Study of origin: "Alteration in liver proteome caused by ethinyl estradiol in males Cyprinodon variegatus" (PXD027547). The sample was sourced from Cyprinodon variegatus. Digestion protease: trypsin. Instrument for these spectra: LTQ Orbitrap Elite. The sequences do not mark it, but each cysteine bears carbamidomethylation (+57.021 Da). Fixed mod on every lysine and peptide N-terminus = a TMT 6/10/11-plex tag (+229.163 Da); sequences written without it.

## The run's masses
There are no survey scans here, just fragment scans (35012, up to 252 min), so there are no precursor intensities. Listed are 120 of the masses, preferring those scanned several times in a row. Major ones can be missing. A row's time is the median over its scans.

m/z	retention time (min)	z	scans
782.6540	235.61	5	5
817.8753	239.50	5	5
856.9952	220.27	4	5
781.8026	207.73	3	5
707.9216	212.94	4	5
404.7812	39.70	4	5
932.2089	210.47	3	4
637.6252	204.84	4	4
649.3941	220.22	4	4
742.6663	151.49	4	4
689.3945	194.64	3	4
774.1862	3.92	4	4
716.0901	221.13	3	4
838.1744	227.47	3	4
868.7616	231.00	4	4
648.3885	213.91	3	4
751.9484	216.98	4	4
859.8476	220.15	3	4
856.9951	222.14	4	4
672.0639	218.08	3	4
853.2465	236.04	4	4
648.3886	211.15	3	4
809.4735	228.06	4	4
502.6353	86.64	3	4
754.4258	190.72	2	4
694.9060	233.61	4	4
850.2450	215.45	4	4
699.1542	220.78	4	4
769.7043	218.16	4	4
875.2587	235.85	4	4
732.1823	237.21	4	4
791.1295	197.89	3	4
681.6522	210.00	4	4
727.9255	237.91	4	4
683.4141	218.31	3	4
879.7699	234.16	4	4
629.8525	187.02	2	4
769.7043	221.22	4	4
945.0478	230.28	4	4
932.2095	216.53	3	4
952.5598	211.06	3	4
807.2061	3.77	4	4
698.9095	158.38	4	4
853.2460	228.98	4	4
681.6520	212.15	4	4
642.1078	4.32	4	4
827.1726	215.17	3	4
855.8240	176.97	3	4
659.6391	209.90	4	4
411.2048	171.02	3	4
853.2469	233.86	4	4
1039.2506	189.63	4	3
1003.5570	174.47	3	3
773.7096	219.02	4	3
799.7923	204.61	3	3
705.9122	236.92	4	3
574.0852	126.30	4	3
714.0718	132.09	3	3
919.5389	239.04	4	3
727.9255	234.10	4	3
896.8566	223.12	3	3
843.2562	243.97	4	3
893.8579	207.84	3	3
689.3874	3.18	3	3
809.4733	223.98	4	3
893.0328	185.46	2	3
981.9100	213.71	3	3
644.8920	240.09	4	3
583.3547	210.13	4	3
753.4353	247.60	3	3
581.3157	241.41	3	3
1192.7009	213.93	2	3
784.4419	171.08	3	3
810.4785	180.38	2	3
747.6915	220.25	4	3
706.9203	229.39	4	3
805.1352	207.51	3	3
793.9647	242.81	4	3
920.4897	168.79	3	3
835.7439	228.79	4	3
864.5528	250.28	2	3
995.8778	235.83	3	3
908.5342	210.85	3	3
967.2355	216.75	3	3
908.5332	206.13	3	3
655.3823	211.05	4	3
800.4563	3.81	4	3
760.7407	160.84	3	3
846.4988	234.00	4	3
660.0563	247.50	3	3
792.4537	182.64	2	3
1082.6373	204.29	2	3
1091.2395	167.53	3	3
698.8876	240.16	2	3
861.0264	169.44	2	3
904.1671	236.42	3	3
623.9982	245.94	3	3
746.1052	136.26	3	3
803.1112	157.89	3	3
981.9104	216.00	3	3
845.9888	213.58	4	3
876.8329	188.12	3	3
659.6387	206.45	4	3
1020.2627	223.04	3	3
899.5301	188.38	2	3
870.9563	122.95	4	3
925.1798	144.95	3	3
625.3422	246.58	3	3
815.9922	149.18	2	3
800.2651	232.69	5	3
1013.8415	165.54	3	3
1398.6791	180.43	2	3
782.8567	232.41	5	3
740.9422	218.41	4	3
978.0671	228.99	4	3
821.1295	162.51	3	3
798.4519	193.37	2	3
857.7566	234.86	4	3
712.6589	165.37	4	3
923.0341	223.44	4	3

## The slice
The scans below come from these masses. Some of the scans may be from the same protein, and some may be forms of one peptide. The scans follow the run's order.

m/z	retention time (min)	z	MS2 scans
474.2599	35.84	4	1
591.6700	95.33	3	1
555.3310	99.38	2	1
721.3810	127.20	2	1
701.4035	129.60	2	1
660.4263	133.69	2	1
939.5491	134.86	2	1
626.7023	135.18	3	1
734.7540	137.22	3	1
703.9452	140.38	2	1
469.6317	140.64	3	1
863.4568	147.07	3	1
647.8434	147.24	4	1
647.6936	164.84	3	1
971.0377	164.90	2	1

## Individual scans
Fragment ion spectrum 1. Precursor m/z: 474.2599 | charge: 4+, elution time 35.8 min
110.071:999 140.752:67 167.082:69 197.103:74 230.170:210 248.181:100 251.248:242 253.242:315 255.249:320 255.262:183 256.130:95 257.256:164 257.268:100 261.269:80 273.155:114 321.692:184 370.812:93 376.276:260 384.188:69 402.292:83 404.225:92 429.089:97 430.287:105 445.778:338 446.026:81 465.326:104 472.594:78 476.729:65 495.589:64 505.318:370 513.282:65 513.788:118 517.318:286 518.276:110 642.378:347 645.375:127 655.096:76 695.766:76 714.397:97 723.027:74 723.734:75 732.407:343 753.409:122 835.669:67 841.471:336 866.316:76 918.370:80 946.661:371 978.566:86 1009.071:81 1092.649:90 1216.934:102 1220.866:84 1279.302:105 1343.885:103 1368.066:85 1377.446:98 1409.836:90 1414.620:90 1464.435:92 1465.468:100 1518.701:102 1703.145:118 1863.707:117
Peptide: SLSQSHPSAQHEK - 0.99
From: Very long-chain specific acyl-CoA dehydrogenase, mitochondrial (A0A3Q2CGW1)
Matched peaks: 110.071 immonium H, 230.170 intact tag, 256.130 int PSA, 321.692 y3^2, 376.276 y1, 384.188 int PSAQ, 402.292 a2, 430.287 b2, 505.318 y2, 513.282 y7^2, 517.318 b3, 518.276 b8-18^2, 642.378 y3, 645.375 b4, 714.397 b5-18, 732.407 b5, 753.409 y4-17, 841.471 y5

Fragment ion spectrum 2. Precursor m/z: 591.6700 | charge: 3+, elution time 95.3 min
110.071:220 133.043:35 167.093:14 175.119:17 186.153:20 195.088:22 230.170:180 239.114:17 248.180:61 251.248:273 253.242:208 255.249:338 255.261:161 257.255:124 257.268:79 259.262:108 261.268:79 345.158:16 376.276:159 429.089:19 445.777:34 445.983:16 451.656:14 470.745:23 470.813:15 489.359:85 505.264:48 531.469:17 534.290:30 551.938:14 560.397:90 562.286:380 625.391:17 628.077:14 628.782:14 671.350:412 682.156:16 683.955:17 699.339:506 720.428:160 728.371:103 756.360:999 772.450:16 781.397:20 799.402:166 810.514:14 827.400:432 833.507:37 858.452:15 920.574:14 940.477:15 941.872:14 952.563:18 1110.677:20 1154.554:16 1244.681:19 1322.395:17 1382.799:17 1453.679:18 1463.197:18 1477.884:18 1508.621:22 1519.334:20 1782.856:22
Peptide: SMGGHGALICALK - 0.99
From: S-formylglutathione hydrolase (A0A3Q2CQT8)
Matched peaks: 110.071 immonium H, 133.043 immonium C(cam), 167.093 int GH-28, 195.088 int GH, 230.170 intact tag, 345.158 int ICA, 376.276 y1, 470.745 b8^2, 489.359 y2, 505.264 b3, 534.290 a4, 560.397 y3, 562.286 b4, 671.350 a5, 699.339 b5, 720.428 y4, 728.371 a6, 756.360 b6, 799.402 a7, 827.400 b7, 833.507 y5, 940.477 b8

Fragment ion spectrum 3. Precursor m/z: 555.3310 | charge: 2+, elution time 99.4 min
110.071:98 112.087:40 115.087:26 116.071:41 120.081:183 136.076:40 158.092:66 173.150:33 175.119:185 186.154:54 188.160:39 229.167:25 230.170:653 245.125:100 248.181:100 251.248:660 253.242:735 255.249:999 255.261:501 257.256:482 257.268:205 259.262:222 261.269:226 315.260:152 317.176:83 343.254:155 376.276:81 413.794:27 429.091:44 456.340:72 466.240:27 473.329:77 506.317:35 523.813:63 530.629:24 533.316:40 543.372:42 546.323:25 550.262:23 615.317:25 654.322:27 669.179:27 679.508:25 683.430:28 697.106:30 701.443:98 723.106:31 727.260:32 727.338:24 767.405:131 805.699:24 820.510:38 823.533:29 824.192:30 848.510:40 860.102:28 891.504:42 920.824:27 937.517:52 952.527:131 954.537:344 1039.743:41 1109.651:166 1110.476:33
Peptide: ILSTGFSR - 0.99
From: a variant or close relative of Coronin (A0A3Q2EJQ5)
Matched peaks: 112.087 immonium R-17, 120.081 immonium F, 158.092 y1-17, 175.119 y1, 230.170 intact tag, 245.125 y2-17, 315.260 a1, 343.254 b1, 456.340 b2, 466.240 y4, 543.372 b3, 546.323 parent-18^2, 550.262 y5-17, 654.322 y6, 683.430 b5-18, 701.443 b5, 767.405 y7, 820.510 a6, 848.510 b6, 1109.651 parent

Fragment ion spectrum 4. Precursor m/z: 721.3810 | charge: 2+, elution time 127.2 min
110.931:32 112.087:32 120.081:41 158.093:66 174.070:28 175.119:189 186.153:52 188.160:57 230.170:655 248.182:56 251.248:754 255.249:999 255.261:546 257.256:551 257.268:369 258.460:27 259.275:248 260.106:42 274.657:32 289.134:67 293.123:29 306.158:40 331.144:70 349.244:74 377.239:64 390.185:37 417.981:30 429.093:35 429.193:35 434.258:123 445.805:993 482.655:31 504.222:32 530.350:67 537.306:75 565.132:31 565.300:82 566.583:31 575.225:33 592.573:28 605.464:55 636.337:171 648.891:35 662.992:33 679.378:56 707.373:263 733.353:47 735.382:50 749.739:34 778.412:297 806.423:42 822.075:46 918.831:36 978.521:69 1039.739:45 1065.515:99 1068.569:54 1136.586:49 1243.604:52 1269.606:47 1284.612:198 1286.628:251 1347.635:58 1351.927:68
Peptide: FGMAAALSGTMR - 0.99
From: Very long-chain specific acyl-CoA dehydrogenase, mitochondrial (A0A3Q2CGW1)
Matched peaks: 112.087 immonium R-17, 120.081 immonium F, 158.093 y1-17, 175.119 y1, 230.170 intact tag, 260.106 int GMA, 289.134 y2-17, 306.158 y2, 331.144 int GMAA, 349.244 a1, 377.239 b1, 390.185 y3-17, 434.258 b2, 537.306 a3, 565.300 b3, 636.337 b4, 679.378 a5, 707.373 b5, 735.382 y7, 778.412 b6, 806.423 y8, 978.521 b8, 1065.515 y11, 1136.586 b10

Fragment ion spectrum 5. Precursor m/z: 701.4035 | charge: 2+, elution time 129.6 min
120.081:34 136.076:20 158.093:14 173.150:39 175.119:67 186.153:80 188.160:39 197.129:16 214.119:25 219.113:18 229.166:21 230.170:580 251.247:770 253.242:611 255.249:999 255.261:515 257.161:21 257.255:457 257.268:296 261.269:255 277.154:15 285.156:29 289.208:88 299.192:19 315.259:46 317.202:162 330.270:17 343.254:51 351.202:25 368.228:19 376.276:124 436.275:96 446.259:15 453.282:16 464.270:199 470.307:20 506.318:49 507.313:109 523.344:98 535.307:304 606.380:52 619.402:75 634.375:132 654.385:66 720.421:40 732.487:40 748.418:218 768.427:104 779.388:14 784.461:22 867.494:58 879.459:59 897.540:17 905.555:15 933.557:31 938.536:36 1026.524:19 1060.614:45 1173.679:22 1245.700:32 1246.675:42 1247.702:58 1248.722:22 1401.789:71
Peptide: SFAVNMFK - 0.99
From: Very long-chain specific acyl-CoA dehydrogenase, mitochondrial (A0A3Q2CGW1)
Matched peaks: 120.081 immonium F, 230.170 intact tag, 285.156 int AVN, 289.208 a1, 317.202 b1, 376.276 y1, 436.275 a2, 446.259 b2-18, 464.270 b2, 506.318 y2-17, 507.313 a3, 523.344 y2, 535.307 b3, 606.380 a4, 634.375 b4, 654.385 y3, 720.421 a5, 748.418 b5, 768.427 y4, 867.494 y5, 879.459 b6, 938.536 y6, 1026.524 b7, 1401.789 parent

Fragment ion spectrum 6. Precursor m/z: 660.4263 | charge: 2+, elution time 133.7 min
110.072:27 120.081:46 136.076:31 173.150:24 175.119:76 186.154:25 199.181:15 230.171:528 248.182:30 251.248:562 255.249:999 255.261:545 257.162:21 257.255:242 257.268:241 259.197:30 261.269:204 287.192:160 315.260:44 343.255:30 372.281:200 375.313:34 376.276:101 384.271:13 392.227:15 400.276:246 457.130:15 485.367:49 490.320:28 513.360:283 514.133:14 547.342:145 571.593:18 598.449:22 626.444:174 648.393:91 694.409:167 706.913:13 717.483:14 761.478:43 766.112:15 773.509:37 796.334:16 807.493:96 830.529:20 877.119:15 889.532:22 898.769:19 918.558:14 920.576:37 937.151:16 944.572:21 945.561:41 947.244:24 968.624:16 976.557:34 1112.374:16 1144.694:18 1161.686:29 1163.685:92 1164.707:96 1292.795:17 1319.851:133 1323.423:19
Peptide: GILLFGNK - 0.99
From: Very long-chain specific acyl-CoA dehydrogenase, mitochondrial (A0A3Q2CGW1)
Matched peaks: 120.081 immonium F, 230.171 intact tag, 259.197 a1, 287.192 b1, 372.281 a2, 376.276 y1, 400.276 b2, 485.367 a3, 490.320 y2, 513.360 b3, 547.342 y3, 598.449 a4, 626.444 b4, 694.409 y4, 773.509 b5, 807.493 y5, 830.529 b6, 920.576 y6, 944.572 b7, 1319.851 parent

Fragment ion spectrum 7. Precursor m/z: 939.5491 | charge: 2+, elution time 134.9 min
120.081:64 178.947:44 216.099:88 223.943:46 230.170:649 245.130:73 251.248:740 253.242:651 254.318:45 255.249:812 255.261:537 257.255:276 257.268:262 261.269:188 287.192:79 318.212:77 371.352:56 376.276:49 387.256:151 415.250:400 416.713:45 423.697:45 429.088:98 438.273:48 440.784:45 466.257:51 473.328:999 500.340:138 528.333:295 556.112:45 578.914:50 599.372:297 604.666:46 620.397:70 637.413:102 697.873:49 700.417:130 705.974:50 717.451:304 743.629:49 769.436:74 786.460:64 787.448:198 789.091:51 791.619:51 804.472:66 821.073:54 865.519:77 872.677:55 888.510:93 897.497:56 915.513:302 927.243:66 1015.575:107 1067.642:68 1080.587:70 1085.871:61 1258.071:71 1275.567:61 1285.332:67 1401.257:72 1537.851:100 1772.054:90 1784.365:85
Peptide: GQIATSQVFPFPK - 0.99
From: Very long-chain specific acyl-CoA dehydrogenase, mitochondrial (A0A3Q2CGW1)
Matched peaks: 120.081 immonium F, 230.170 intact tag, 287.192 b1, 376.276 y1, 387.256 a2, 415.250 b2, 473.328 y2, 500.340 a3, 528.333 b3, 599.372 b4, 620.397 y3, 700.417 b5, 717.451 y4, 769.436 b6-18, 787.448 b6, 897.497 b7-18, 915.513 b7

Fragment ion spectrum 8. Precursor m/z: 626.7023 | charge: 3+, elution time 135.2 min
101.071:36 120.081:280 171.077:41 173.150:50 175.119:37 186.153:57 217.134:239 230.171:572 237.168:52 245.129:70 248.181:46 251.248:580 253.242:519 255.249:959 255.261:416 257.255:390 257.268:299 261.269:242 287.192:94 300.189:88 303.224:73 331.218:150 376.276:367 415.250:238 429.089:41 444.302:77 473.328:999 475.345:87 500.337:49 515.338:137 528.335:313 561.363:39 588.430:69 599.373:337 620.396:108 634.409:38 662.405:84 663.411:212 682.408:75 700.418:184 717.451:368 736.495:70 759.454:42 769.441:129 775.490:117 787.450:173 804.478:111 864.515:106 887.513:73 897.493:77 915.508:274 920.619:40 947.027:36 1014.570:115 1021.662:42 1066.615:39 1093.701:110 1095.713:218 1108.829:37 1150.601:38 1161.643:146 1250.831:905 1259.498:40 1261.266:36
Same neutral mass as scan 7, in a different charge state and at about the same time. Recurring here: scan 7's b4, b5, b6, b7, y1, y2, y3 and y4.
Peptide: GQIATSQVFPFPK - 0.99
From: Very long-chain specific acyl-CoA dehydrogenase, mitochondrial (A0A3Q2CGW1)
Matched peaks: 101.071 immonium Q, 120.081 immonium F, 230.171 intact tag, 237.168 y2^2, 287.192 b1, 376.276 y1, 415.250 b2, 473.328 y2, 500.337 a3, 528.335 b3, 599.373 b4, 620.396 y3, 682.408 b5-18, 700.418 b5, 717.451 y4, 759.454 a6, 769.441 b6-18, 787.450 b6, 864.515 y5, 887.513 a7, 897.493 b7-18, 915.508 b7, 1014.570 b8, 1161.643 b9
Looks chimeric with: TLAFLVK (2+), giving 444.302 b2, 475.345 y2, 515.338 b3, 588.430 y3, 662.405 b4, 775.490 b5

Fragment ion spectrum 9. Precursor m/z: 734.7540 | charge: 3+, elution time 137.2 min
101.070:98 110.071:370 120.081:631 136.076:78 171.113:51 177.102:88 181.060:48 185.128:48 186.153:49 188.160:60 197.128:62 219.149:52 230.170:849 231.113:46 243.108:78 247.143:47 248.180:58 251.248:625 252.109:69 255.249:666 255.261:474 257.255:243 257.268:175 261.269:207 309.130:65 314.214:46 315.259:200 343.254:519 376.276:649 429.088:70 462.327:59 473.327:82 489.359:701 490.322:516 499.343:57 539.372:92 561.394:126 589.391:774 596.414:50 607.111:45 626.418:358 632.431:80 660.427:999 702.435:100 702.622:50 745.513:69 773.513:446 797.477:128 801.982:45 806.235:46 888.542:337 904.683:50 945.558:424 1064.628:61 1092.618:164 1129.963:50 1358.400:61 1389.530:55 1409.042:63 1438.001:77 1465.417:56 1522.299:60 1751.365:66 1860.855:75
Peptide: LFVALN[+0.9840]GFQNAGNHLK - 0.99
From: Very long-chain specific acyl-CoA dehydrogenase, mitochondrial (A0A3Q2CGW1)
Matched peaks: 101.070 immonium Q, 110.071 immonium H, 120.081 immonium F, 171.113 int VA, 185.128 int AL, 219.149 int FV-28, 230.170 intact tag, 243.108 int QN, 247.143 int FV, 252.109 int NH, 309.130 int GNH, 315.259 a1, 343.254 b1, 376.276 y1, 462.327 a2, 489.359 y2, 490.322 b2, 561.394 a3, 589.391 b3, 626.418 y3, 632.431 a4, 660.427 b4, 745.513 a5, 773.513 b5, 797.477 y5, 888.542 b6, 945.558 b7, 1064.628 a8, 1092.618 b8

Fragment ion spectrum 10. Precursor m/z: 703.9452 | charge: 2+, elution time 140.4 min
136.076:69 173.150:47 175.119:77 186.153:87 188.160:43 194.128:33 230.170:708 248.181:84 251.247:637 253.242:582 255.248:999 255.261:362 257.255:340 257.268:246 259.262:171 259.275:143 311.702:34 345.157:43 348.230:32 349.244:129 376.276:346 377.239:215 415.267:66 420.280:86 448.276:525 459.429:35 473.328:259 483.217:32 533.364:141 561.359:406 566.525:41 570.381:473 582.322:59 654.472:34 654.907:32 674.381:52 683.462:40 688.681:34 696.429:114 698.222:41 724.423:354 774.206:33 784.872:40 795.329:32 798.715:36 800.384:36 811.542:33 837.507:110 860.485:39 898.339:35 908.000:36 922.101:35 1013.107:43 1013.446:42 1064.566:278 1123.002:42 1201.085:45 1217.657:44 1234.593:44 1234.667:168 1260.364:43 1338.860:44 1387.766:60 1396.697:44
Peptide: FAIYLPPK - 0.99
From: S-formylglutathione hydrolase (A0A3Q2CQT8)
Matched peaks: 136.076 immonium Y, 230.170 intact tag, 349.244 a1, 376.276 y1, 377.239 b1, 420.280 a2, 448.276 b2, 473.328 y2, 533.364 a3, 561.359 b3, 570.381 y3, 683.462 y4, 696.429 a4, 724.423 b4, 837.507 b5

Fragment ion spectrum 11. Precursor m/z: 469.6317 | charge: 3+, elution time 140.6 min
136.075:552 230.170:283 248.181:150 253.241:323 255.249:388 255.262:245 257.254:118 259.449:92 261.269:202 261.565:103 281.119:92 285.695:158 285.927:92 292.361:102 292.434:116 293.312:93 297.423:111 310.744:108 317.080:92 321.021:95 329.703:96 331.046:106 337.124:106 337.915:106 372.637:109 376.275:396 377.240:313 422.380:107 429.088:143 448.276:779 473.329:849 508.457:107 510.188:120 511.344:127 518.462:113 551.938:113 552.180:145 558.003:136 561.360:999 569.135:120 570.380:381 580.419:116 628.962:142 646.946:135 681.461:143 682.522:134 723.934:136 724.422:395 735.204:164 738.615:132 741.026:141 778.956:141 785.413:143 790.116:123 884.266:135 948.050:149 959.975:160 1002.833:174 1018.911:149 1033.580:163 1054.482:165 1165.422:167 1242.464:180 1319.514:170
The same neutral mass as scan 10, at another charge and at about the same time. The peaks in common include scan 10's b1, b2, b3, b4, y1, y2 and y3.
Peptide: FAIYLPPK - 0.99
From: S-formylglutathione hydrolase (A0A3Q2CQT8)
Matched peaks: 136.075 immonium Y, 230.170 intact tag, 285.695 y3^2, 376.275 y1, 377.240 b1, 448.276 b2, 473.329 y2, 561.360 b3, 570.380 y3, 724.422 b4

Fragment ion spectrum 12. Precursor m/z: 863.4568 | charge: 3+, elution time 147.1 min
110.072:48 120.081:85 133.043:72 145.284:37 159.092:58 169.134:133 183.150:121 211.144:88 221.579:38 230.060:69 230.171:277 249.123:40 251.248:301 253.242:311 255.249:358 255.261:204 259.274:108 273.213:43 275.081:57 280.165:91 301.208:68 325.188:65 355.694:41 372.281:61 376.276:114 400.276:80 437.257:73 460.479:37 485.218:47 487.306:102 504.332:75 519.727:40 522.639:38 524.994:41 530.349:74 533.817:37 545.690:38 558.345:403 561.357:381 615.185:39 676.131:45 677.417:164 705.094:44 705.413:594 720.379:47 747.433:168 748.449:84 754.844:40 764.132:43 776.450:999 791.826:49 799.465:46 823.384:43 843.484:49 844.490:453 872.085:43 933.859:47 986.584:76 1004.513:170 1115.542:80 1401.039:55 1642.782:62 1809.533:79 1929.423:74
Peptide: AVSAFAPICNPVQCPWGQK - 0.99
From: S-formylglutathione hydrolase (A0A3Q2CQT8)
Matched peaks: 120.081 immonium F, 133.043 immonium C(cam), 159.092 immonium W, 183.150 int PI-28, 211.144 int PI, 230.171 intact tag, 273.213 a1, 275.081 int CN, 301.208 b1, 325.188 int PVQ, 372.281 a2, 376.276 y1, 400.276 b2, 485.218 int PICN, 487.306 b3, 504.332 y2, 530.349 a4, 558.345 b4, 561.357 y3, 677.417 a5, 705.413 b5, 747.433 y4, 776.450 b6, 844.490 y5, 986.584 b8, 1004.513 y6, 1115.542 y7-17

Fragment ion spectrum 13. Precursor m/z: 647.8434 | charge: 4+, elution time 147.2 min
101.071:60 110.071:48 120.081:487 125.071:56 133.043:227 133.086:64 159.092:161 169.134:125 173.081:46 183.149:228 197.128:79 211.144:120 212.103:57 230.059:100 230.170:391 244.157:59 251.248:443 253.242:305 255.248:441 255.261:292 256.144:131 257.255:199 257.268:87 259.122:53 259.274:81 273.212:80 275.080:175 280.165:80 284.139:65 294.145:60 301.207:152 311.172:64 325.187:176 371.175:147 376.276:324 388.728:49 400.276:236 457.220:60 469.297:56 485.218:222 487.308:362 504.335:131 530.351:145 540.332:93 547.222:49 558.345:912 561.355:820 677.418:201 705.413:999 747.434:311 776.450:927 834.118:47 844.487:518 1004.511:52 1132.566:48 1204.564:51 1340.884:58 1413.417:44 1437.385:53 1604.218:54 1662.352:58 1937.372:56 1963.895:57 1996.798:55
The same neutral mass as scan 12, in a different charge state and at about the same time. Recurring here: that scan's b5, b6, y1, y2, y3, y4, y5 and y6.
Peptide: AVSAFAPICNPVQCPWGQK - 0.99
From: S-formylglutathione hydrolase (A0A3Q2CQT8)
Matched peaks: 101.071 immonium Q, 120.081 immonium F, 133.043 immonium C(cam), 159.092 immonium W, 169.134 int PV-28, 183.149 int PI-28, 197.128 int PV, 211.144 int PI, 212.103 int NP, 230.170 intact tag, 244.157 y2-17^2, 256.144 int PW-28, 273.212 a1, 275.080 int CN, 284.139 int PW, 301.207 b1, 311.172 int NPV, 325.187 int PVQ, 371.175 int PIC, 376.276 y1, 400.276 b2, 469.297 b3-18, 485.218 int PICN, 487.308 b3, 504.335 y2, 530.351 a4, 540.332 b4-18, 558.345 b4, 561.355 y3, 677.418 a5, 705.413 b5, 747.434 y4, 776.450 b6, 844.487 y5, 1004.511 y6, 1132.566 y7

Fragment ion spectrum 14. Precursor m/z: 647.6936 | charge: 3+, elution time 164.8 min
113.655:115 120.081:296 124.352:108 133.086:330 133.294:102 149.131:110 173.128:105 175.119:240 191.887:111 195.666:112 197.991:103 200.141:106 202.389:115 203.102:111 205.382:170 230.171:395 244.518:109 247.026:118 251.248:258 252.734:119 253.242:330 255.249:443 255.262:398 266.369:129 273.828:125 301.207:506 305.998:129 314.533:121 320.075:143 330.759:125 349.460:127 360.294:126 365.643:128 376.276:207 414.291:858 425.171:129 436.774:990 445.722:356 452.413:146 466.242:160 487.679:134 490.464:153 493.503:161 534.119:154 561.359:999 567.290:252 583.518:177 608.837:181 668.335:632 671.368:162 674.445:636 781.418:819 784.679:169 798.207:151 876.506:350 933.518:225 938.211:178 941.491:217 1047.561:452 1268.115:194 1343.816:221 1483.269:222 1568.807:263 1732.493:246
Peptide: AIFLSDGNILTTGFSR - 0.99
From: Coronin (A0A3Q2EJQ5)
Matched peaks: 120.081 immonium F, 175.119 y1, 230.171 intact tag, 301.207 b1, 414.291 b2, 466.242 y4, 561.359 b3, 567.290 y5, 668.335 y6, 674.445 b4, 781.418 y7, 876.506 b6, 933.518 b7, 1047.561 b8

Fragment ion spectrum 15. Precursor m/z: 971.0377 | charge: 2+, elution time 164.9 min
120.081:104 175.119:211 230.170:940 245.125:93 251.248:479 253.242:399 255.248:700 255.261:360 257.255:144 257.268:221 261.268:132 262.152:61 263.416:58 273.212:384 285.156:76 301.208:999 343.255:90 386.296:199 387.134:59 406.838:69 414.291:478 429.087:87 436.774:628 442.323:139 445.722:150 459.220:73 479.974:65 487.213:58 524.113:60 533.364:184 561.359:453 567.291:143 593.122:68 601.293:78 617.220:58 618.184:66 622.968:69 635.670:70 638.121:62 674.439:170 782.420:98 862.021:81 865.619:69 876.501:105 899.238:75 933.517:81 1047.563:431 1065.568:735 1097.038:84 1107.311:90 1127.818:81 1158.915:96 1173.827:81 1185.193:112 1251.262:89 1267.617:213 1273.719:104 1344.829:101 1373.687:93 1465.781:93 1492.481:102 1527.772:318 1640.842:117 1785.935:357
The same neutral mass as scan 14, at another charge and at about the same time. The peaks in common include that scan's b2, b3, b4, b6, b7, b8, y1 and y5.
Peptide: AIFLSDGNILTTGFSR - 0.99
From: Coronin (A0A3Q2EJQ5)
Matched peaks: 120.081 immonium F, 175.119 y1, 230.170 intact tag, 245.125 y2-17, 262.152 y2, 273.212 a1, 285.156 int GNI, 301.208 b1, 386.296 a2, 414.291 b2, 533.364 a3, 561.359 b3, 567.291 y5, 674.439 b4, 876.501 b6, 933.517 b7, 1047.563 b8, 1065.568 y10, 1267.617 y12, 1273.719 b10, 1527.772 y14, 1640.842 y15

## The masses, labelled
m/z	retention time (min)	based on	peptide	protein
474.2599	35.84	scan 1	SLSQSHPSAQHEK	Very long-chain specific acyl-CoA dehydrogenase, mitochondrial (A0A3Q2CGW1)
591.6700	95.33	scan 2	SMGGHGALICALK	S-formylglutathione hydrolase (A0A3Q2CQT8)
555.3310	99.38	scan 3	ILSTGFSR	a variant or close relative of Coronin (A0A3Q2EJQ5)
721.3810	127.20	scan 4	FGMAAALSGTMR	Very long-chain specific acyl-CoA dehydrogenase, mitochondrial (A0A3Q2CGW1)
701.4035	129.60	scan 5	SFAVNMFK	Very long-chain specific acyl-CoA dehydrogenase, mitochondrial (A0A3Q2CGW1)
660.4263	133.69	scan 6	GILLFGNK	Very long-chain specific acyl-CoA dehydrogenase, mitochondrial (A0A3Q2CGW1)
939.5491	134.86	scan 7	GQIATSQVFPFPK	Very long-chain specific acyl-CoA dehydrogenase, mitochondrial (A0A3Q2CGW1)
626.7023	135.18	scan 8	GQIATSQVFPFPK	Very long-chain specific acyl-CoA dehydrogenase, mitochondrial (A0A3Q2CGW1)
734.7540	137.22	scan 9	LFVALN[+0.9840]GFQNAGNHLK	Very long-chain specific acyl-CoA dehydrogenase, mitochondrial (A0A3Q2CGW1)
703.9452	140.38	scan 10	FAIYLPPK	S-formylglutathione hydrolase (A0A3Q2CQT8)
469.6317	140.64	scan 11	FAIYLPPK	S-formylglutathione hydrolase (A0A3Q2CQT8)
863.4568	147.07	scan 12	AVSAFAPICNPVQCPWGQK	S-formylglutathione hydrolase (A0A3Q2CQT8)
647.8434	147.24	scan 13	AVSAFAPICNPVQCPWGQK	S-formylglutathione hydrolase (A0A3Q2CQT8)
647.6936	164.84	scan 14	AIFLSDGNILTTGFSR	Coronin (A0A3Q2EJQ5)
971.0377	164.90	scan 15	AIFLSDGNILTTGFSR	Coronin (A0A3Q2EJQ5)

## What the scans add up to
- Scans 1, 4, 5, 6, 7, 8 and 9: 6 peptides of Very long-chain specific acyl-CoA dehydrogenase, mitochondrial (A0A3Q2CGW1). These scans cover residues 76-96, 192-199, 346-357, 474-489 and 592-604 of its 658 residues.
- Scans 2, 10, 11, 12 and 13: 3 peptides of S-formylglutathione hydrolase (A0A3Q2CQT8). These scans cover residues 84-91, 201-213 and 220-238 of its 334 residues.
- Scans 3, 14 and 15: 2 peptides of Coronin (A0A3Q2EJQ5) or of its close relatives.